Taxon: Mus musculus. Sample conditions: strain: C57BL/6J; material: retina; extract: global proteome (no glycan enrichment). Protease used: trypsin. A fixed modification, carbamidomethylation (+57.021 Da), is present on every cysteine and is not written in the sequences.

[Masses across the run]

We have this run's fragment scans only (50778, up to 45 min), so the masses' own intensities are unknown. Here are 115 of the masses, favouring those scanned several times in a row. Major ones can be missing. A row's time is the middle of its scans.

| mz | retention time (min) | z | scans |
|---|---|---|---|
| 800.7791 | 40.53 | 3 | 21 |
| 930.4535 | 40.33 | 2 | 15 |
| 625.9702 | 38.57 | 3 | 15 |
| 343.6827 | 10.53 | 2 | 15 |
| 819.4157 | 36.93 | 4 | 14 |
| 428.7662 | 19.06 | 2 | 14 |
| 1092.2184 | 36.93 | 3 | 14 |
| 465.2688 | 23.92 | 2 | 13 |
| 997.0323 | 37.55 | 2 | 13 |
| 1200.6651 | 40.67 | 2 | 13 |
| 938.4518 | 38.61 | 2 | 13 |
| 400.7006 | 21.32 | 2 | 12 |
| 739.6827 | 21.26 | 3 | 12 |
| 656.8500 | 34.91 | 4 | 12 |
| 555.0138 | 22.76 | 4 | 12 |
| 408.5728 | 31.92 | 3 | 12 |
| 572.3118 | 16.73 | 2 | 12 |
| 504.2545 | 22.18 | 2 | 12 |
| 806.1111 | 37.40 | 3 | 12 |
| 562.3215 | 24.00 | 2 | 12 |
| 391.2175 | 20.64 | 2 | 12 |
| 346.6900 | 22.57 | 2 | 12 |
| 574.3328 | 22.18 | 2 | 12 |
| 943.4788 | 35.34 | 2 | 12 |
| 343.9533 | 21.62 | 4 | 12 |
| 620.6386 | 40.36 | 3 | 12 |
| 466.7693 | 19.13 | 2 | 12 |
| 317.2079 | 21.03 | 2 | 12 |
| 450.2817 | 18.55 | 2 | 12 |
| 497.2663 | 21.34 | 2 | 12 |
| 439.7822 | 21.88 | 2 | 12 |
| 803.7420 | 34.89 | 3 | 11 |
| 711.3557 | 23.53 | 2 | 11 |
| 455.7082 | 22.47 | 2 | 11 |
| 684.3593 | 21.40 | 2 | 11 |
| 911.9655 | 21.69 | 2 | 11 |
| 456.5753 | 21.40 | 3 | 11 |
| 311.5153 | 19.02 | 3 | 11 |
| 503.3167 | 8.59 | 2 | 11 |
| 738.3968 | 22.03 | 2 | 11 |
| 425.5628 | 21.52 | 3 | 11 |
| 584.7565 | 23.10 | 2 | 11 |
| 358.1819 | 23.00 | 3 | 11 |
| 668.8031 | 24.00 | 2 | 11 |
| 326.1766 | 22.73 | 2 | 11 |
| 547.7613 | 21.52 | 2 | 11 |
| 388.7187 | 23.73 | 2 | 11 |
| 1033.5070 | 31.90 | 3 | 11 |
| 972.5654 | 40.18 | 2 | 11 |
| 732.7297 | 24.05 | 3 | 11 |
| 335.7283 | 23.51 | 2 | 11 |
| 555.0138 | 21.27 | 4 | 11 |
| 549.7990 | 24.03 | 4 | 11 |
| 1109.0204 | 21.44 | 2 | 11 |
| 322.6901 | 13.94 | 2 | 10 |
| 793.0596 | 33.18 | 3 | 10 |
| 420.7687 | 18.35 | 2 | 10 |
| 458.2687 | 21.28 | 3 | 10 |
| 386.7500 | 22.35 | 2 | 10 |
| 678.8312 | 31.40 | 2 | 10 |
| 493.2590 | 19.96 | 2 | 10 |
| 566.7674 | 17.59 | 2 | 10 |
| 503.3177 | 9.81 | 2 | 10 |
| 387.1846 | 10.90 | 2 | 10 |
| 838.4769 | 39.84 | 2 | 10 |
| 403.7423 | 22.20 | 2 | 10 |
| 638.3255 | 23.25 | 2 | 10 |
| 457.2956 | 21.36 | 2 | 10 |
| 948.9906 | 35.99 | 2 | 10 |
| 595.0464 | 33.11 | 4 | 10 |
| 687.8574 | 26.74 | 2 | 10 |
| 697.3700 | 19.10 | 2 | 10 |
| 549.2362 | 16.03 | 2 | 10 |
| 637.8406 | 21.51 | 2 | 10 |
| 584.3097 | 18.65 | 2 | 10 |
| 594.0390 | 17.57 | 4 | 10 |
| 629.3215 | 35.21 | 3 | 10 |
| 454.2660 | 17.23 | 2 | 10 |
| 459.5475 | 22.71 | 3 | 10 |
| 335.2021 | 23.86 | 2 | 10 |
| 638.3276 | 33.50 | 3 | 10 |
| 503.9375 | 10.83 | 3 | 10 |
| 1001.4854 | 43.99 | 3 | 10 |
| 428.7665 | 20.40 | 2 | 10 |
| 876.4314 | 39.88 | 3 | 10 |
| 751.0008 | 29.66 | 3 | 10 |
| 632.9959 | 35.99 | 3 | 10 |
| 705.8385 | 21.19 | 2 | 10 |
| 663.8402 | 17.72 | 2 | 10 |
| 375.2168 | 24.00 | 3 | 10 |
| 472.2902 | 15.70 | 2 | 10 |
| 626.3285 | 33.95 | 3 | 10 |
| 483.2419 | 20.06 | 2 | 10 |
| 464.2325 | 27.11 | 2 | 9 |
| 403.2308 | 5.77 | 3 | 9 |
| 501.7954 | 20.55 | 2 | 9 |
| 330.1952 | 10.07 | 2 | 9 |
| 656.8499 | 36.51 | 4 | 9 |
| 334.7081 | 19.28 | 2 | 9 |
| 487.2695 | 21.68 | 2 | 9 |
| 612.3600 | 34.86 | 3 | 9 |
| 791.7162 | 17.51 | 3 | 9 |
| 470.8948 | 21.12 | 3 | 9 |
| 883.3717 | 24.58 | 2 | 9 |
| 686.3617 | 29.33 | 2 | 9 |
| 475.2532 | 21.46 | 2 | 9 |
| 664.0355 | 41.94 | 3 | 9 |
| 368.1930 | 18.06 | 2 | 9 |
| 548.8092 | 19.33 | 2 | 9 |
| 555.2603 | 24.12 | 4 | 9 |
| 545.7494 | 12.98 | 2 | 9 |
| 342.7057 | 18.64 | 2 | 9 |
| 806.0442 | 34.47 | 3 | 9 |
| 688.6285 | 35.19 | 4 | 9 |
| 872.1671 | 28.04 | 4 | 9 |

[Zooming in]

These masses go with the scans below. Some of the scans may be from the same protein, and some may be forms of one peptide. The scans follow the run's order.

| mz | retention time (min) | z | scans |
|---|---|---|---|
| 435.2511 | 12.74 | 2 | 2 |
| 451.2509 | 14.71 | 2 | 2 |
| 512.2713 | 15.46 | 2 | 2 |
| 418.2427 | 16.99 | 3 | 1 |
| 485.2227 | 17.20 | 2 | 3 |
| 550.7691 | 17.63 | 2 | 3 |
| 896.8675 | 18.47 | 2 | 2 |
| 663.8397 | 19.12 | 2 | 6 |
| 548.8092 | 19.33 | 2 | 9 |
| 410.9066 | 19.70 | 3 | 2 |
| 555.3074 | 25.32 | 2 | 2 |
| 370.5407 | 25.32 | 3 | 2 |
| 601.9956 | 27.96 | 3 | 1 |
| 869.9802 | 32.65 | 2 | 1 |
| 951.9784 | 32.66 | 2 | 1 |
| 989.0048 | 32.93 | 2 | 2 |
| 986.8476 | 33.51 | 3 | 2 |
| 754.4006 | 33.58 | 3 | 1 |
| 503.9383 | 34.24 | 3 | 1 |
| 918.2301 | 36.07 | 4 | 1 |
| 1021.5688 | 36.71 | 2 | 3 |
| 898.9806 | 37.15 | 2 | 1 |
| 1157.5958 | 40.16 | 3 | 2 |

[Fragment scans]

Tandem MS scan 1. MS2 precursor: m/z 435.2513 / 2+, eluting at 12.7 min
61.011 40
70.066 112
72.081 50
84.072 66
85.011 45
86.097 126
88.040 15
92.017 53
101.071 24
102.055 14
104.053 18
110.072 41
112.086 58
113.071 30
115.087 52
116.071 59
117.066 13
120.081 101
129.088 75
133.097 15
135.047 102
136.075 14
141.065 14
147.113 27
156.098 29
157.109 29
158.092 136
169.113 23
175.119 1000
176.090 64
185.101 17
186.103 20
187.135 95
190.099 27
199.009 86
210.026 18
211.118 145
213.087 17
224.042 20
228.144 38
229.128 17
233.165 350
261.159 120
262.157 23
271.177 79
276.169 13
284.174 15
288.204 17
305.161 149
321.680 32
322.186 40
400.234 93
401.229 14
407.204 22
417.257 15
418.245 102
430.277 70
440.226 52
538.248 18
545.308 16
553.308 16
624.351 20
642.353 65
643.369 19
Likeliest peptide: ARPDLAAR
Confidence: 0.99
From: Retinal guanylyl cyclase 1 (Gucy2e, P52785)
Identified fragments: 70.066 = immonium P, 86.097 = immonium L/I, 88.040 = immonium D, 112.086 = immonium R-NH3, 157.109 = y1-H2O, 158.092 = y1-NH3, 175.119 = y1, 211.118 = b2-NH3, 213.087 = internal-PD, 228.144 = b2, 229.128 = y2-NH3, 321.680 = y6²⁺, 430.277 = y4, 440.226 = b4, 545.308 = y5, 553.308 = b5, 624.351 = b6, 642.353 = y6

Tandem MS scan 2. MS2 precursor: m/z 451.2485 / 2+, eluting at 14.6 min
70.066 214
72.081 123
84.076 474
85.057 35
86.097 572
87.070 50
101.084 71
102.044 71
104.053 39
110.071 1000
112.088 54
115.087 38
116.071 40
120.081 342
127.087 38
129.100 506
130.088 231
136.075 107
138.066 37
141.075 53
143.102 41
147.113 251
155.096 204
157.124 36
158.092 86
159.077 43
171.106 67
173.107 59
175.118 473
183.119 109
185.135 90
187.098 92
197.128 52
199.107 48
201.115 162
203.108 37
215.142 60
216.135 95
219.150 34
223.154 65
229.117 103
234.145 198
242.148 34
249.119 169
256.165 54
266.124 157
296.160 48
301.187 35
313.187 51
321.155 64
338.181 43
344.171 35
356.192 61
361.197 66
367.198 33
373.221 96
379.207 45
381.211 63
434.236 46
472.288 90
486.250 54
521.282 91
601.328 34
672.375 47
Likeliest peptide: HQLAAFSK
Confidence: 0.99
From: Talin-2 (Tln2, Q71LX4)
Identified fragments: 86.097 = immonium L/I, 110.071 = immonium H, 120.081 = immonium F, 129.100 = y1-H2O, 130.088 = y1-NH3, 147.113 = y1, 216.135 = y2-H2O, 234.145 = y2, 256.165 = internal-LAA, 266.124 = b2, 313.187 = internal-QLA, 361.197 = b3-H2O, 379.207 = b3, 381.211 = y3, 434.236 = y4-H2O, 521.282 = b5

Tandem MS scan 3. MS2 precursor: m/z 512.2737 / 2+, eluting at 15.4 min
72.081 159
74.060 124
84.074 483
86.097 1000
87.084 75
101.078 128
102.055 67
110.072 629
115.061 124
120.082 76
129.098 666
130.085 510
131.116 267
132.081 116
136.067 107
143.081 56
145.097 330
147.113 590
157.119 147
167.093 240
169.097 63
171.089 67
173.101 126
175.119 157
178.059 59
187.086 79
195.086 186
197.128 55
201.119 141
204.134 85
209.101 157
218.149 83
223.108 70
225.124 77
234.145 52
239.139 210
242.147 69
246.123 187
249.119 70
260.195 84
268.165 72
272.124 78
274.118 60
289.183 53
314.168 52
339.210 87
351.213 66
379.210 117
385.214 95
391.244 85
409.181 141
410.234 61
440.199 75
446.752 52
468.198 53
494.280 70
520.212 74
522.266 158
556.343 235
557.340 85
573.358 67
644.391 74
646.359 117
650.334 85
Likeliest peptide: SWGHPGLAAK
Confidence: 0.99
From: Retbindin (Rtbdn, Q8QZY4)
Identified fragments: 86.097 = immonium L/I, 110.072 = immonium H, 130.085 = y1-NH3, 147.113 = y1, 218.149 = y2, 246.123 = a2, 268.165 = internal-PGL, 274.118 = b2, 289.183 = y3, 440.199 = a4, 468.198 = b4, 556.343 = y6

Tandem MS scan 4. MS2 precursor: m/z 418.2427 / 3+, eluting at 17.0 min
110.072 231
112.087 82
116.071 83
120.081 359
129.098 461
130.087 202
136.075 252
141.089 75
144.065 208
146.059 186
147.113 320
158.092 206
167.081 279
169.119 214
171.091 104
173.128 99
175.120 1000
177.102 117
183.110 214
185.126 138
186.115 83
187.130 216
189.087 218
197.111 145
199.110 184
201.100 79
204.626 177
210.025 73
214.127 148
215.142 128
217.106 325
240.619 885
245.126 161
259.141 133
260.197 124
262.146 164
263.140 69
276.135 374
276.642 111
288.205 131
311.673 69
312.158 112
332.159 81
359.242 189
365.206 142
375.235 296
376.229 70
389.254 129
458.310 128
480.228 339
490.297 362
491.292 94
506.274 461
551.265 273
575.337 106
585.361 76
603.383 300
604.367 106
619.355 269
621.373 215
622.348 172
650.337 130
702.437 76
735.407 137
Likeliest peptide: RAHDAVLTLTR
Confidence: 0.99
From: Retinal guanylyl cyclase 1 (Gucy2e, P52785)
Identified fragments: 110.072 = immonium H, 112.087 = immonium R-NH3, 158.092 = y1-NH3, 175.120 = y1, 240.619 = b4²⁺, 259.141 = y2-NH3, 276.135 = b5²⁺, 365.206 = b3, 389.254 = y3, 480.228 = b4, 490.297 = y4, 551.265 = b5, 585.361 = y5-H2O, 603.383 = y5, 650.337 = b6, 702.437 = y6

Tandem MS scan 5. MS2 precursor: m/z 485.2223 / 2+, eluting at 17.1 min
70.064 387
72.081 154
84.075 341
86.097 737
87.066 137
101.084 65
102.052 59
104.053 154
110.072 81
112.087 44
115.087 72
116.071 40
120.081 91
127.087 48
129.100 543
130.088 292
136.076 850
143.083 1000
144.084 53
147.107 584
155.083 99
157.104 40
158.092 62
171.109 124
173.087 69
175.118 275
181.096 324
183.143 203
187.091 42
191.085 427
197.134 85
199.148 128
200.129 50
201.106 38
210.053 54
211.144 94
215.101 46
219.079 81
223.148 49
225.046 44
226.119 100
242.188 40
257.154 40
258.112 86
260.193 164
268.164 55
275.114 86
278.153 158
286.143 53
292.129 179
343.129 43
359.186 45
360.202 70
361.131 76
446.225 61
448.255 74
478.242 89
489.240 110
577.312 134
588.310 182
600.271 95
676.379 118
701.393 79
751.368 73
Likeliest peptide: SMSTDGLMK
Confidence: 0.90
From: Citrate synthase, mitochondrial (Cs, Q9CZU6)
Identified fragments: 86.097 = immonium L/I, 104.053 = immonium M, 130.088 = y1-NH3, 191.085 = a2, 219.079 = b2, 278.153 = y2, 448.255 = y4, 751.368 = y7

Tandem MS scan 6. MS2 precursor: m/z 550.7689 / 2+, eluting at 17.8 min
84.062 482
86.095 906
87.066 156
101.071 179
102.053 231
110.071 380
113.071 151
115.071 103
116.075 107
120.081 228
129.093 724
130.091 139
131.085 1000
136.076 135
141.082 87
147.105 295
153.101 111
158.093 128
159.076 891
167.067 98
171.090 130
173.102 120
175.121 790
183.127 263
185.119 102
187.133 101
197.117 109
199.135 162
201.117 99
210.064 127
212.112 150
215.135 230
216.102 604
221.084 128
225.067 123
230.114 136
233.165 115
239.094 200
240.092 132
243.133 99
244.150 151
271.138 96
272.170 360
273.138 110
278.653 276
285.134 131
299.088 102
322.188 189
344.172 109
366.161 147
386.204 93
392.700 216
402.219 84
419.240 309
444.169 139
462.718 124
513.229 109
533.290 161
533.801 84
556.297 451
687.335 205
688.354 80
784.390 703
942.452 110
Likeliest peptide: SAGTPMHFPR
Confidence: 0.99
From: Retinal guanylyl cyclase 1 (Gucy2e, P52785)
Identified fragments: 110.071 = immonium H, 120.081 = immonium F, 158.093 = y1-NH3, 159.076 = b2, 175.121 = y1, 216.102 = b3, 230.114 = internal-AGT, 272.170 = y2, 344.172 = y5²⁺, 392.700 = y6²⁺, 402.219 = y3-NH3, 419.240 = y3, 513.229 = internal-PMHF, 556.297 = y4, 687.335 = y5, 784.390 = y6, 942.452 = y8

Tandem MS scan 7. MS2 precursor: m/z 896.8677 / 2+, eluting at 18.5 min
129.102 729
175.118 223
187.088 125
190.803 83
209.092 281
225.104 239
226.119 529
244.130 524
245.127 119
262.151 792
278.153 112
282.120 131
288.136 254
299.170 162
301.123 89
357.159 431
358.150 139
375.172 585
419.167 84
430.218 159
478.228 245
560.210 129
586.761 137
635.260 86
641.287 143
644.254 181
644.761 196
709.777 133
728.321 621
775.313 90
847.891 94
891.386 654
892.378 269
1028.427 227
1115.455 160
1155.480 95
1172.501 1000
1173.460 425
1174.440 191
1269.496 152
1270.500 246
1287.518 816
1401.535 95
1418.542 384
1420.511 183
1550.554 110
Likeliest peptide: DKMMN[Deamidated]GSHYSYSESR
Confidence: 0.98
From: Parkinson disease protein 7 homolog (Park7, Q99LX0)
Identified fragments: 175.118 = y1, 226.119 = b2-H2O, 244.130 = b2, 245.127 = y2-NH3, 262.151 = y2, 282.120 = internal-GSH, 357.159 = b3-H2O, 358.150 = b3-NH3, 375.172 = b3, 478.228 = y4, 586.761 = y10²⁺, 635.260 = y11-H2O²⁺, 641.287 = y5, 644.254 = y11²⁺, 644.761 = y11²⁺ M+1, 709.777 = y12²⁺, 728.321 = y6, 775.313 = y13²⁺, 891.386 = y7, 1028.427 = y8, 1115.455 = y9, 1155.480 = y10-NH3, 1172.501 = y10, 1269.496 = y11-H2O, 1270.500 = y11-NH3, 1287.518 = y11, 1401.535 = y12-NH3, 1418.542 = y12

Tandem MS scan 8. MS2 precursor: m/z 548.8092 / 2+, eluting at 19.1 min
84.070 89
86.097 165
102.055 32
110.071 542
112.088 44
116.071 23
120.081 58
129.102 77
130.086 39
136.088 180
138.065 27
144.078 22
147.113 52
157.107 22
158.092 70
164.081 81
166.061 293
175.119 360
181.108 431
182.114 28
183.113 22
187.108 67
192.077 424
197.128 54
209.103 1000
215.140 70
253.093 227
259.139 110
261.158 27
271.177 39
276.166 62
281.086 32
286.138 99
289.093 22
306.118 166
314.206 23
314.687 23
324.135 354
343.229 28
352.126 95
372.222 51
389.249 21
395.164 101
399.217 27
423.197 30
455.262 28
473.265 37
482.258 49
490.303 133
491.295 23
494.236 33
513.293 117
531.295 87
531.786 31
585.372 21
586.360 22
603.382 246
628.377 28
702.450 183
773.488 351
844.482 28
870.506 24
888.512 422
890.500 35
Against scan 4, the neutral mass is about 156.10 Da lighter. Recurring here: scan 4's y1, y3, y4, y5 and y6. Shifted by that mass: scan 4's b3 to 209.103 (b2 here), b5 to 395.164 (b4 here), b6 to 494.236 (b5 here).
Likeliest peptide: AHDAVLTLTR
Confidence: 0.99
From: Retinal guanylyl cyclase 1 (Gucy2e, P52785)
Identified fragments: 86.097 = immonium L/I, 110.071 = immonium H, 112.088 = immonium R-NH3, 157.107 = y1-H2O, 158.092 = y1-NH3, 175.119 = y1, 181.108 = a2, 197.128 = internal-LT-H2O, 209.103 = b2, 215.140 = internal-LT, 253.093 = internal-HD, 259.139 = y2-NH3, 276.166 = y2, 286.138 = internal-DAV, 306.118 = b3-H2O, 314.206 = internal-VLT, 372.222 = y3-NH3, 389.249 = y3, 395.164 = b4, 423.197 = internal-HDAV, 490.303 = y4, 494.236 = b5, 513.293 = y9²⁺, 585.372 = y5-H2O, 586.360 = y5-NH3, 603.382 = y5, 702.450 = y6, 773.488 = y7, 870.506 = y8-H2O, 888.512 = y8

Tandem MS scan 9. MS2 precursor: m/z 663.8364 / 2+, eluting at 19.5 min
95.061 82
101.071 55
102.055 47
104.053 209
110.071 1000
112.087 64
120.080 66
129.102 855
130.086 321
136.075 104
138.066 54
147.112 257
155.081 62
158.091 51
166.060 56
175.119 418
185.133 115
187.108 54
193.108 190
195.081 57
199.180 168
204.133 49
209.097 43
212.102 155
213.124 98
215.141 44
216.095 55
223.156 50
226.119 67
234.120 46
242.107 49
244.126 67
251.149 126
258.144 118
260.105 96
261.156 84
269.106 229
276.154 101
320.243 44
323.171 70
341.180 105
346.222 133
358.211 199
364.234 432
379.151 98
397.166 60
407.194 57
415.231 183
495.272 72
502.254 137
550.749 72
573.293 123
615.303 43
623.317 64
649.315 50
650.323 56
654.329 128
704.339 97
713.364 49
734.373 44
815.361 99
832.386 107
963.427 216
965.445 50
Likeliest peptide: LLHMQMASGPNK
Confidence: 0.99
From: Retinal guanylyl cyclase 1 (Gucy2e, P52785)
Identified fragments: 101.071 = immonium Q, 104.053 = immonium M, 110.071 = immonium H, 129.102 = y1-H2O, 130.086 = y1-NH3, 147.112 = y1, 155.081 = internal-GP, 199.180 = a2, 212.102 = internal-PN, 216.095 = internal-ASG, 244.126 = y2-NH3, 251.149 = internal-LH, 260.105 = internal-MQ, 261.156 = y2, 269.106 = internal-HM, 341.180 = y3-NH3, 346.222 = b3-H2O, 358.211 = y3, 364.234 = b3, 397.166 = internal-HMQ, 415.231 = y4, 495.272 = b4, 502.254 = y5, 550.749 = y10²⁺, 573.293 = y6, 704.339 = y7, 815.361 = y8-NH3, 832.386 = y8, 963.427 = y9

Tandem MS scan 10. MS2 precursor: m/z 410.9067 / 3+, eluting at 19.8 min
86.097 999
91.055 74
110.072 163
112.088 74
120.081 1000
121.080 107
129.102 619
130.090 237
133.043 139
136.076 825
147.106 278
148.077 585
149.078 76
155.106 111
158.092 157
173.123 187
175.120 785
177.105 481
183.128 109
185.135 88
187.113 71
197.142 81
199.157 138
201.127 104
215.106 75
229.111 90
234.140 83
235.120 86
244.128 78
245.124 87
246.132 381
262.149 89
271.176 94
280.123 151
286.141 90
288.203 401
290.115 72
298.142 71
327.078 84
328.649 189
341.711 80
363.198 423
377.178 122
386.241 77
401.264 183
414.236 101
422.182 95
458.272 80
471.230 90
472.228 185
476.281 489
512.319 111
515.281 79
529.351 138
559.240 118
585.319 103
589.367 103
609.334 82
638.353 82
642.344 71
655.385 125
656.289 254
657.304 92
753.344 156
Likeliest peptide: VEKDGLILTSR
Confidence: 0.99
From: Parkinson disease protein 7 homolog (Park7, Q99LX0)
Identified fragments: 86.097 = immonium L/I, 112.088 = immonium R-NH3, 158.092 = y1-NH3, 175.120 = y1, 245.124 = y2-NH3, 262.149 = y2, 286.141 = internal-DGL, 363.198 = y3, 414.236 = internal-KDGL, 458.272 = y4-H2O, 476.281 = y4, 589.367 = y5, 642.344 = b6
Probably co-isolated: GFCLPPHCSR (3+, m/z 410.86): 422.182 = y3, 559.240 = y4, 656.289 = y5, 753.344 = y6

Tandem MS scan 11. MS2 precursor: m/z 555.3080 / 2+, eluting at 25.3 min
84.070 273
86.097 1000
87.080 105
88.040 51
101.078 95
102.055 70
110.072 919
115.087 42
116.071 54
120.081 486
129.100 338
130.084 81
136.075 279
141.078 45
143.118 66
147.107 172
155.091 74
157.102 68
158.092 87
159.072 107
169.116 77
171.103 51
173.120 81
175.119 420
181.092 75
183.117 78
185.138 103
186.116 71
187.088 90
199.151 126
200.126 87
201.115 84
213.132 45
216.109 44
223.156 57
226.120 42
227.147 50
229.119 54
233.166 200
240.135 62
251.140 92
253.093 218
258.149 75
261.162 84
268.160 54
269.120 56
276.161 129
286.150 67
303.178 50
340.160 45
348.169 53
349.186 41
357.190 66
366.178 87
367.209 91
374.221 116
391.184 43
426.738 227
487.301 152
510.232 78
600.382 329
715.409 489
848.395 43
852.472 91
Likeliest peptide: GSLHDLLAQR
Confidence: 0.99
From: Retinal guanylyl cyclase 1 (Gucy2e, P52785)
Identified fragments: 86.097 = immonium L/I, 88.040 = immonium D, 110.072 = immonium H, 158.092 = y1-NH3, 175.119 = y1, 229.119 = internal-DL, 240.135 = b3-H2O, 253.093 = internal-HD, 258.149 = b3, 286.150 = y2-NH3, 303.178 = y2, 357.190 = y3-NH3, 366.178 = internal-LHD, 374.221 = y3, 426.738 = y7²⁺, 487.301 = y4, 510.232 = b5, 600.382 = y5, 715.409 = y6, 852.472 = y7

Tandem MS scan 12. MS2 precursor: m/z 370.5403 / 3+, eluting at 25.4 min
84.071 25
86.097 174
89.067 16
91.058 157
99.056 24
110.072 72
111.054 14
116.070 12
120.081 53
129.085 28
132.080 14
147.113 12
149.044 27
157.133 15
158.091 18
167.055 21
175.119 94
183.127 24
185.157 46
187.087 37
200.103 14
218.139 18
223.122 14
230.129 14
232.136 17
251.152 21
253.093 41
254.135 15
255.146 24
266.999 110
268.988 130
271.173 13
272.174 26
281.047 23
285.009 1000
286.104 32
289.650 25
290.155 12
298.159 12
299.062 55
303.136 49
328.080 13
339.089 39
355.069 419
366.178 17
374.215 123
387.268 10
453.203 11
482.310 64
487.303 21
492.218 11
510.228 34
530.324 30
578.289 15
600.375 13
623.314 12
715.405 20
The same neutral mass as scan 11, in a different charge state and at about the same time. The peaks in common include scan 11's b5, y1, y3, y4, y5 and y6.
Likeliest peptide: GSLHDLLAQR
Confidence: 0.99
From: Retinal guanylyl cyclase 1 (Gucy2e, P52785)
Identified fragments: 86.097 = immonium L/I, 110.072 = immonium H, 158.091 = y1-NH3, 175.119 = y1, 374.215 = y3, 487.303 = y4, 492.218 = b5-H2O, 510.228 = b5, 600.375 = y5, 623.314 = b6, 715.405 = y6

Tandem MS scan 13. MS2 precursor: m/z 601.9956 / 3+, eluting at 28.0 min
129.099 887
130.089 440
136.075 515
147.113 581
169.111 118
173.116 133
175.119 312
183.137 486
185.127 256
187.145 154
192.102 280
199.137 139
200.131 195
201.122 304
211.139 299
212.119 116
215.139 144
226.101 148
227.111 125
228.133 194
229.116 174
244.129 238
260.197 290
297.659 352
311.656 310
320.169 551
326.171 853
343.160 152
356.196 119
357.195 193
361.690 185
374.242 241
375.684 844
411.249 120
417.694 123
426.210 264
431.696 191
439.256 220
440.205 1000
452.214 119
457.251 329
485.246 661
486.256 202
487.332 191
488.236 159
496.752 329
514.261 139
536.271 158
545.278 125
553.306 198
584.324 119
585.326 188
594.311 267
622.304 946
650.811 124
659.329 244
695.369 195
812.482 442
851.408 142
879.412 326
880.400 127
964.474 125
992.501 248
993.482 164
Likeliest peptide: RAQEHQELPLDLNLK
Confidence: 0.99
From: Retinal guanylyl cyclase 1 (Gucy2e, P52785)
Identified fragments: 147.113 = y1, 201.122 = internal-LD-CO, 228.133 = internal-LN, 229.116 = internal-LD, 260.197 = y2, 311.656 = b5²⁺, 326.171 = internal-PLD, 343.160 = internal-DLN, 374.242 = y3, 375.684 = b6²⁺, 431.696 = b7-NH3²⁺, 439.256 = internal-LPLD, 440.205 = b7²⁺, 457.251 = a4, 485.246 = b4, 487.332 = y4, 488.236 = b8-NH3²⁺, 496.752 = b8²⁺, 536.271 = b9-H2O²⁺, 545.278 = b9²⁺, 585.326 = y5-NH3, 594.311 = a5, 622.304 = b5, 650.811 = b11-NH3²⁺, 659.329 = b11²⁺, 812.482 = y7, 851.408 = a7, 879.412 = b7, 992.501 = b8

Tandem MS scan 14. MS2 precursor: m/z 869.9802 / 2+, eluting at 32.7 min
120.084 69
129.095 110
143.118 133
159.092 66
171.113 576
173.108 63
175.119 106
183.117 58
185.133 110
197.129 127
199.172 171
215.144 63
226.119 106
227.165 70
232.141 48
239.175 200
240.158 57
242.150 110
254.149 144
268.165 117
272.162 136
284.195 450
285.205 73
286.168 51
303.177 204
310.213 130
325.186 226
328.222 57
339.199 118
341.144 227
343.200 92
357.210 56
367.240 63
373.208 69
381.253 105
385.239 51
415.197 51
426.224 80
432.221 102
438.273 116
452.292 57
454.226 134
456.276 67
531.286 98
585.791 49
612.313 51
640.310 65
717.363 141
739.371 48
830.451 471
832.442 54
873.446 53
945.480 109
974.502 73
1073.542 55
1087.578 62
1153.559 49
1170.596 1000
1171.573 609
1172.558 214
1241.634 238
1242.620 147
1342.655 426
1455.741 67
Likeliest peptide: VALITAPQDLWVEAGR
Confidence: 0.99
From: Retinal guanylyl cyclase 1 (Gucy2e, P52785)
Identified fragments: 143.118 = a2, 159.092 = immonium W, 171.113 = b2, 175.119 = y1, 226.119 = internal-PQ, 232.141 = y2, 284.195 = b3, 303.177 = y3, 310.213 = internal-LIT-H2O, 328.222 = internal-LIT, 341.144 = internal-PQD, 415.197 = y4-NH3, 432.221 = y4, 454.226 = internal-PQDL, 531.286 = y5, 585.791 = y10²⁺, 612.313 = y11-H2O²⁺, 640.310 = internal-PQDLW, 717.363 = y6, 830.451 = y7, 945.480 = y8, 1073.542 = y9, 1153.559 = y10-NH3, 1170.596 = y10, 1241.634 = y11, 1342.655 = y12, 1455.741 = y13

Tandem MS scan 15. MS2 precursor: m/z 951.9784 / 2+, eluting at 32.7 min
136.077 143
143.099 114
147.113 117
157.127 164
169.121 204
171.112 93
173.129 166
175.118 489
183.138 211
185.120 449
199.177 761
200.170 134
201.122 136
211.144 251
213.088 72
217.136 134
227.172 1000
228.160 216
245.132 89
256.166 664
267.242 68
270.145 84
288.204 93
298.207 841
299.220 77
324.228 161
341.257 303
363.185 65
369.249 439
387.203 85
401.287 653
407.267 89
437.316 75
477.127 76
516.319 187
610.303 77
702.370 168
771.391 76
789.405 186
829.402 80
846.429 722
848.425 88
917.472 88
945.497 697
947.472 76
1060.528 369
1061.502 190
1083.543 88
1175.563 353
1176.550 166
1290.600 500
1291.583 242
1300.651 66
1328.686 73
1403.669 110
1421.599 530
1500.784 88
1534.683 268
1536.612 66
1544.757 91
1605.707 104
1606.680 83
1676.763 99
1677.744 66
Likeliest peptide: LLAALMDDDVGSGEDLLR
Confidence: 0.99
From: Talin-2 (Tln2, Q71LX4)
Identified fragments: 175.118 = y1, 199.177 = a2, 217.136 = internal-LM-CO, 227.172 = b2, 245.132 = internal-LM, 256.166 = internal-LAA, 288.204 = y2, 298.207 = b3, 341.257 = a4, 369.249 = b4, 387.203 = internal-AALM, 401.287 = y3, 477.127 = internal-MDDD, 516.319 = y4, 702.370 = y6, 771.391 = y7-H2O, 789.405 = y7, 829.402 = y8-NH3, 846.429 = y8, 945.497 = y9, 1060.528 = y10, 1175.563 = y11, 1290.600 = y12, 1421.599 = y13, 1534.683 = y14, 1676.763 = y16

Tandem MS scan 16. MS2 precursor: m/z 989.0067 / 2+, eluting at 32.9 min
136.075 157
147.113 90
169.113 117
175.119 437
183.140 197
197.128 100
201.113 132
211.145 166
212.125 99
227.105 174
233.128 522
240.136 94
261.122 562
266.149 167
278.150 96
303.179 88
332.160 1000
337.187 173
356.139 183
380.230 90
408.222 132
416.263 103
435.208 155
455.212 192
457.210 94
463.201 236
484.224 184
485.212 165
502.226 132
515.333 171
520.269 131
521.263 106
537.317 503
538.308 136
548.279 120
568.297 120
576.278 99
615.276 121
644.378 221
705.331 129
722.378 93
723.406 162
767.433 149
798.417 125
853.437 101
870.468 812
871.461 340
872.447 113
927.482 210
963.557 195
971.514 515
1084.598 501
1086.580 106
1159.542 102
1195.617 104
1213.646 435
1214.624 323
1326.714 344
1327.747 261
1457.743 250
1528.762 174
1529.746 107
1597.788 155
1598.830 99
Likeliest peptide: STPYAMLELTPEEVIQR
Confidence: 0.99
From: Retinal guanylyl cyclase 1 (Gucy2e, P52785)
Identified fragments: 136.075 = immonium Y, 175.119 = y1, 303.179 = y2, 332.160 = internal-PYA, 416.263 = y3, 455.212 = internal-PEEV, 463.201 = internal-PYAM, 502.226 = b5-H2O, 515.333 = y4, 568.297 = internal-PEEVI, 644.378 = y5, 705.331 = internal-PYAMLE, 853.437 = y7-NH3, 870.468 = y7, 971.514 = y8, 1084.598 = y9, 1195.617 = y10-H2O, 1213.646 = y10, 1326.714 = y11, 1457.743 = y12

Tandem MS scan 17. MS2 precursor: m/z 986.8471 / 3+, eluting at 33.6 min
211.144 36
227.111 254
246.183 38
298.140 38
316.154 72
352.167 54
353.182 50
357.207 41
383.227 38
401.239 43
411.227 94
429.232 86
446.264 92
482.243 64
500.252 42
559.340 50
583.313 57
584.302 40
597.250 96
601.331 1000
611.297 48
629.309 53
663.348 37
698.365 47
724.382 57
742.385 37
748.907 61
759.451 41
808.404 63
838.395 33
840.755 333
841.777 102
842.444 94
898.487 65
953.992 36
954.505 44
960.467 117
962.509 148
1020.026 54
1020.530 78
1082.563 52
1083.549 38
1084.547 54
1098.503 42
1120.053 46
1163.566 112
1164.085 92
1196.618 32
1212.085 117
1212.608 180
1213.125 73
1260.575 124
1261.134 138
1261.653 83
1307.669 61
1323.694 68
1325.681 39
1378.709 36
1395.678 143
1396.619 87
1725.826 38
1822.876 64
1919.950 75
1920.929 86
Likeliest peptide: VLPEPPSAEDQLWTAPELLRDPSLER
Confidence: 0.90
From: Retinal guanylyl cyclase 1 (Gucy2e, P52785)
Identified fragments: 298.140 = internal-APE, 353.182 = internal-PPSA, 583.313 = y5-H2O, 584.302 = y5-NH3, 597.250 = internal-PPSAED, 601.331 = y5, 748.907 = y13²⁺, 898.487 = y15²⁺, 953.992 = y16-NH3²⁺, 962.509 = y16²⁺, 1020.026 = y17²⁺, 1020.530 = y17²⁺ M+1, 1084.547 = y18²⁺, 1120.053 = y19²⁺, 1163.566 = b11, 1378.709 = y12-NH3

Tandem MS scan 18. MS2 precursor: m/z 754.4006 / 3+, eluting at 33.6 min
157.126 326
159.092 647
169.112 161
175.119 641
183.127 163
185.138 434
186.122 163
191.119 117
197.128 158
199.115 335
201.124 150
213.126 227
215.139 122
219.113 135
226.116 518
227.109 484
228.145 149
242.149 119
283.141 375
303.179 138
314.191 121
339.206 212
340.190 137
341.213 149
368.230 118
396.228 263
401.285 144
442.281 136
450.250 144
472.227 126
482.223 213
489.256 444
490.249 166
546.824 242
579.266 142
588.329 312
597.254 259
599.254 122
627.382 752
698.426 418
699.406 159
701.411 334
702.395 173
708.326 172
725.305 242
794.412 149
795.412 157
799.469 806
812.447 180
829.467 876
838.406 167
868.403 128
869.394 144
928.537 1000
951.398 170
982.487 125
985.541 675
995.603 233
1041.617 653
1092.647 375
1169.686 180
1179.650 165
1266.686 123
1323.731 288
Likeliest peptide: VLPEPPSAEDQLWTAPELLR
Confidence: 0.90
From: Retinal guanylyl cyclase 1 (Gucy2e, P52785)
Identified fragments: 159.092 = immonium W, 175.119 = y1, 314.191 = y5²⁺, 401.285 = y3, 482.223 = internal-PPSAE, 597.254 = internal-PPSAED, 627.382 = y5, 698.426 = y6, 702.395 = b7-H2O, 799.469 = y7, 985.541 = y8, 1323.731 = y11-H2O
Probably co-isolated: AIGPQLVQLVWQR (2+, m/z 754.44): 242.149 = b3, 303.179 = y2, 489.256 = y3, 588.329 = y4, 701.411 = y5, 829.467 = y6, 928.537 = y7, 1041.617 = y8

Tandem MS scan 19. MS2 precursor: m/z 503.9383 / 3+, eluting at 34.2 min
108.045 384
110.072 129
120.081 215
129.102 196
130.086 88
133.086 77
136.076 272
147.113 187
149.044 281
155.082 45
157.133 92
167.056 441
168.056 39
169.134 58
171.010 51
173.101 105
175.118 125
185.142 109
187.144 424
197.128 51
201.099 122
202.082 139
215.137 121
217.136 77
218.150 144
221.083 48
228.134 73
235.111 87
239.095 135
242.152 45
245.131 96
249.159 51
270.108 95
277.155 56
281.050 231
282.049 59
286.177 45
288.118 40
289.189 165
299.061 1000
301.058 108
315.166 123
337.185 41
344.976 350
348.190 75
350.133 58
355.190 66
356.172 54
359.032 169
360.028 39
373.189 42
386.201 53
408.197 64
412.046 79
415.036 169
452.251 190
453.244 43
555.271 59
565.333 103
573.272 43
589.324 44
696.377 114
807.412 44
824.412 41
Likeliest peptide: TLAESALQMLYAAK
Confidence: 0.99
From: Talin-2 (Tln2, Q71LX4)
Identified fragments: 129.102 = y1-H2O, 130.086 = y1-NH3, 136.076 = immonium Y, 147.113 = y1, 187.144 = a2, 197.128 = b2-H2O, 215.137 = b2, 218.150 = y2, 270.108 = internal-AES-H2O, 286.177 = b3, 288.118 = internal-AES, 289.189 = y3, 348.190 = internal-LYA, 373.189 = internal-LQM, 408.197 = internal-MLY, 452.251 = y4, 555.271 = b6-H2O, 565.333 = y5, 696.377 = y6, 807.412 = y7-NH3

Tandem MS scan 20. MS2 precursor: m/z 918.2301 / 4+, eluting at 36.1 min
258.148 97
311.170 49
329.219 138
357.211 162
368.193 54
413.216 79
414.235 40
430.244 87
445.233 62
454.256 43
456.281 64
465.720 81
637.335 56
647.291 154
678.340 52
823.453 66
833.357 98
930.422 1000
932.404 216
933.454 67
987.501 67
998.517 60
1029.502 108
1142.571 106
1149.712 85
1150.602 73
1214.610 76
Likeliest peptide: VSGLVGPVNPAACRPAELLAQEAGVALVPWGCPGTR
Confidence: 0.90
From: Retinal guanylyl cyclase 1 (Gucy2e, P52785)
Identified fragments: 311.170 = internal-PVN, 329.219 = a4, 357.211 = b4, 368.193 = internal-GPVN, 413.216 = y4-NH3, 430.244 = y4, 456.281 = b5, 465.720 = y8²⁺, 647.291 = y6, 823.453 = b9, 833.357 = y7, 930.422 = y8, 1029.502 = y9, 1142.571 = y10

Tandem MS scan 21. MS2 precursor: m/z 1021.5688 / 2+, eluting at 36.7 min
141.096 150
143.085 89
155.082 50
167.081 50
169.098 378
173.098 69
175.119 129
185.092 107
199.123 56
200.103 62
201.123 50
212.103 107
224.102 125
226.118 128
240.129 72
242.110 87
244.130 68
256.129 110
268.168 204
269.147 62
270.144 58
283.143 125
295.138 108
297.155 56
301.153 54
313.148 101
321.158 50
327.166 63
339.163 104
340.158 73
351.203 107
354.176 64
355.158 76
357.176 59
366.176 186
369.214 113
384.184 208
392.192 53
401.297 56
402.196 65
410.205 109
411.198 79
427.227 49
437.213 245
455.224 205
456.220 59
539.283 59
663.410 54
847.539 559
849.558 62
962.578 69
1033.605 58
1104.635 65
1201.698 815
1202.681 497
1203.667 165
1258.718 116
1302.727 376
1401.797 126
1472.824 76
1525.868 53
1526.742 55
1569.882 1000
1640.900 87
Likeliest peptide: AAGTTAPAVTPAADALYVLLR
Confidence: 0.99
From: Retinal guanylyl cyclase 1 (Gucy2e, P52785)
Identified fragments: 169.098 = internal-AP, 175.119 = y1, 200.103 = b3, 201.123 = internal-VT, 270.144 = internal-TAP, 283.143 = b4-H2O, 301.153 = b4, 355.158 = internal-PAAD, 369.214 = internal-PAVT, 384.184 = b5-H2O, 402.196 = b5, 455.224 = b6-H2O, 539.283 = internal-PAADAL, 663.410 = y5, 847.539 = y7, 962.578 = y8, 1033.605 = y9, 1104.635 = y10, 1201.698 = y11, 1302.727 = y12, 1401.797 = y13, 1472.824 = y14, 1569.882 = y15

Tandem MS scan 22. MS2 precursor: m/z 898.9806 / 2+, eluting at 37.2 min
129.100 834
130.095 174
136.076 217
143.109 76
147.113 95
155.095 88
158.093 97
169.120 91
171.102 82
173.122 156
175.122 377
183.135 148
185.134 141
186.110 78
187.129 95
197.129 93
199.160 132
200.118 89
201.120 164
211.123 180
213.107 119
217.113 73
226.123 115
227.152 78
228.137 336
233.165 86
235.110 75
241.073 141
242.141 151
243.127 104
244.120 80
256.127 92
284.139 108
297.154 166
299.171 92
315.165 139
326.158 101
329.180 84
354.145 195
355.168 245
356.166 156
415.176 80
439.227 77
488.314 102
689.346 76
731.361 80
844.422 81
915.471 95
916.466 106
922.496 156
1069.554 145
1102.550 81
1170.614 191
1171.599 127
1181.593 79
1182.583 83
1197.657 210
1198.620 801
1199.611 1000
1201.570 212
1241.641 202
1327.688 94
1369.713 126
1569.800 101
Likeliest peptide: VQSLQATFGTFESLLR
Confidence: 0.99
From: Cytoskeleton-associated protein 4 (Ckap4, Q8BMK4)
Identified fragments: 158.093 = y1-NH3, 175.122 = y1, 228.137 = b2, 297.154 = b3-H2O, 315.165 = b3, 329.180 = internal-QSL, 488.314 = y4, 915.471 = b9-NH3, 922.496 = y8, 1069.554 = y9, 1170.614 = y10, 1241.641 = y11, 1369.713 = y12, 1569.800 = y14

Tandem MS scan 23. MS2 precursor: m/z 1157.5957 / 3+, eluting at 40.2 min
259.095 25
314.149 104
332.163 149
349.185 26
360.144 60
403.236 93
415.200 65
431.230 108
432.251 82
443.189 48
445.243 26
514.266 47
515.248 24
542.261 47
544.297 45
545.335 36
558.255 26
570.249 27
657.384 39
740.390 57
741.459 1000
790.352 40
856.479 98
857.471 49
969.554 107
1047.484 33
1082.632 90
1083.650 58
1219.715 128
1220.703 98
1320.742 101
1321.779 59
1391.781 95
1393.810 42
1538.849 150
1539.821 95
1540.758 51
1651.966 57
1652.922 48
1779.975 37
Likeliest peptide: TEEPSFVLLDTDASGEQLFATHLLDPVLGSLR
Confidence: 0.90
From: Retinal guanylyl cyclase 1 (Gucy2e, P52785)
Identified fragments: 360.144 = b3, 432.251 = y4, 545.335 = y5, 741.459 = y7, 790.352 = b7, 856.479 = y8, 969.554 = y9, 1082.632 = y10, 1219.715 = y11, 1320.742 = y12, 1391.781 = y13, 1538.849 = y14, 1651.966 = y15, 1779.975 = y16

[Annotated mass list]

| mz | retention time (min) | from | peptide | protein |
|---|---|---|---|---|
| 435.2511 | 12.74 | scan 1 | ARPDLAAR | Gucy2e |
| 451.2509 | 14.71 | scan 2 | HQLAAFSK | Tln2 |
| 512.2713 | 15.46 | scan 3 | SWGHPGLAAK | Rtbdn |
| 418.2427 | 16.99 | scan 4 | RAHDAVLTLTR | Gucy2e |
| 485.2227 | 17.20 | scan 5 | SMSTDGLMK | Cs |
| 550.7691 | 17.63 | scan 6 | SAGTPMHFPR | Gucy2e |
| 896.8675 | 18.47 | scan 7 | DKMMN[Deamidated]GSHYSYSESR | Park7 |
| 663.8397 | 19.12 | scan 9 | LLHMQMASGPNK | Gucy2e |
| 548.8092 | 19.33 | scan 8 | AHDAVLTLTR | Gucy2e |
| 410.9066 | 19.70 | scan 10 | VEKDGLILTSR | Park7 |
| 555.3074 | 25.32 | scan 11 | GSLHDLLAQR | Gucy2e |
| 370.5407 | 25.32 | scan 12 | GSLHDLLAQR | Gucy2e |
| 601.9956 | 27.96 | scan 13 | RAQEHQELPLDLNLK | Gucy2e |
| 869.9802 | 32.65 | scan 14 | VALITAPQDLWVEAGR | Gucy2e |
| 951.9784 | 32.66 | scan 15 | LLAALMDDDVGSGEDLLR | Tln2 |
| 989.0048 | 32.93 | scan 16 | STPYAMLELTPEEVIQR | Gucy2e |
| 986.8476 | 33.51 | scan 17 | VLPEPPSAEDQLWTAPELLRDPSLER | Gucy2e |
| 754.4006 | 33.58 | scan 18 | VLPEPPSAEDQLWTAPELLR | Gucy2e |
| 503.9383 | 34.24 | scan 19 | TLAESALQMLYAAK | Tln2 |
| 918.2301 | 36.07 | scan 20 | VSGLVGPVNPAACRPAELLAQEAGVALVPWGCPGTR | Gucy2e |
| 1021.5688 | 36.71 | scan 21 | AAGTTAPAVTPAADALYVLLR | Gucy2e |
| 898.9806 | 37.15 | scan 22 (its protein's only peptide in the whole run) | VQSLQATFGTFESLLR | Ckap4 (rests on one peptide) |
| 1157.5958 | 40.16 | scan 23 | TEEPSFVLLDTDASGEQLFATHLLDPVLGSLR | Gucy2e |

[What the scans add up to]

- Scans 1, 4, 6, 8, 9, 11, 12, 13, 14, 16, 17, 18, 20, 21 and 23: 14 peptides of Retinal guanylyl cyclase 1 (Gucy2e, P52785). These scans cover residues 74-81, 124-180, 187-202, 306-316, 330-344, 400-441, 494-505, 628-637, 699-724 and 746-762 of its 1108 residues.
- Scans 2, 15 and 19: 3 peptides of Talin-2 (Tln2, Q71LX4). These scans cover residues 597-614, 1770-1783 and 2179-2186 of its 2375 residues.
- Scans 7 and 10: 2 peptides of Parkinson disease protein 7 homolog (Park7, Q99LX0). These scans cover residues 131-156 of its 189 residues.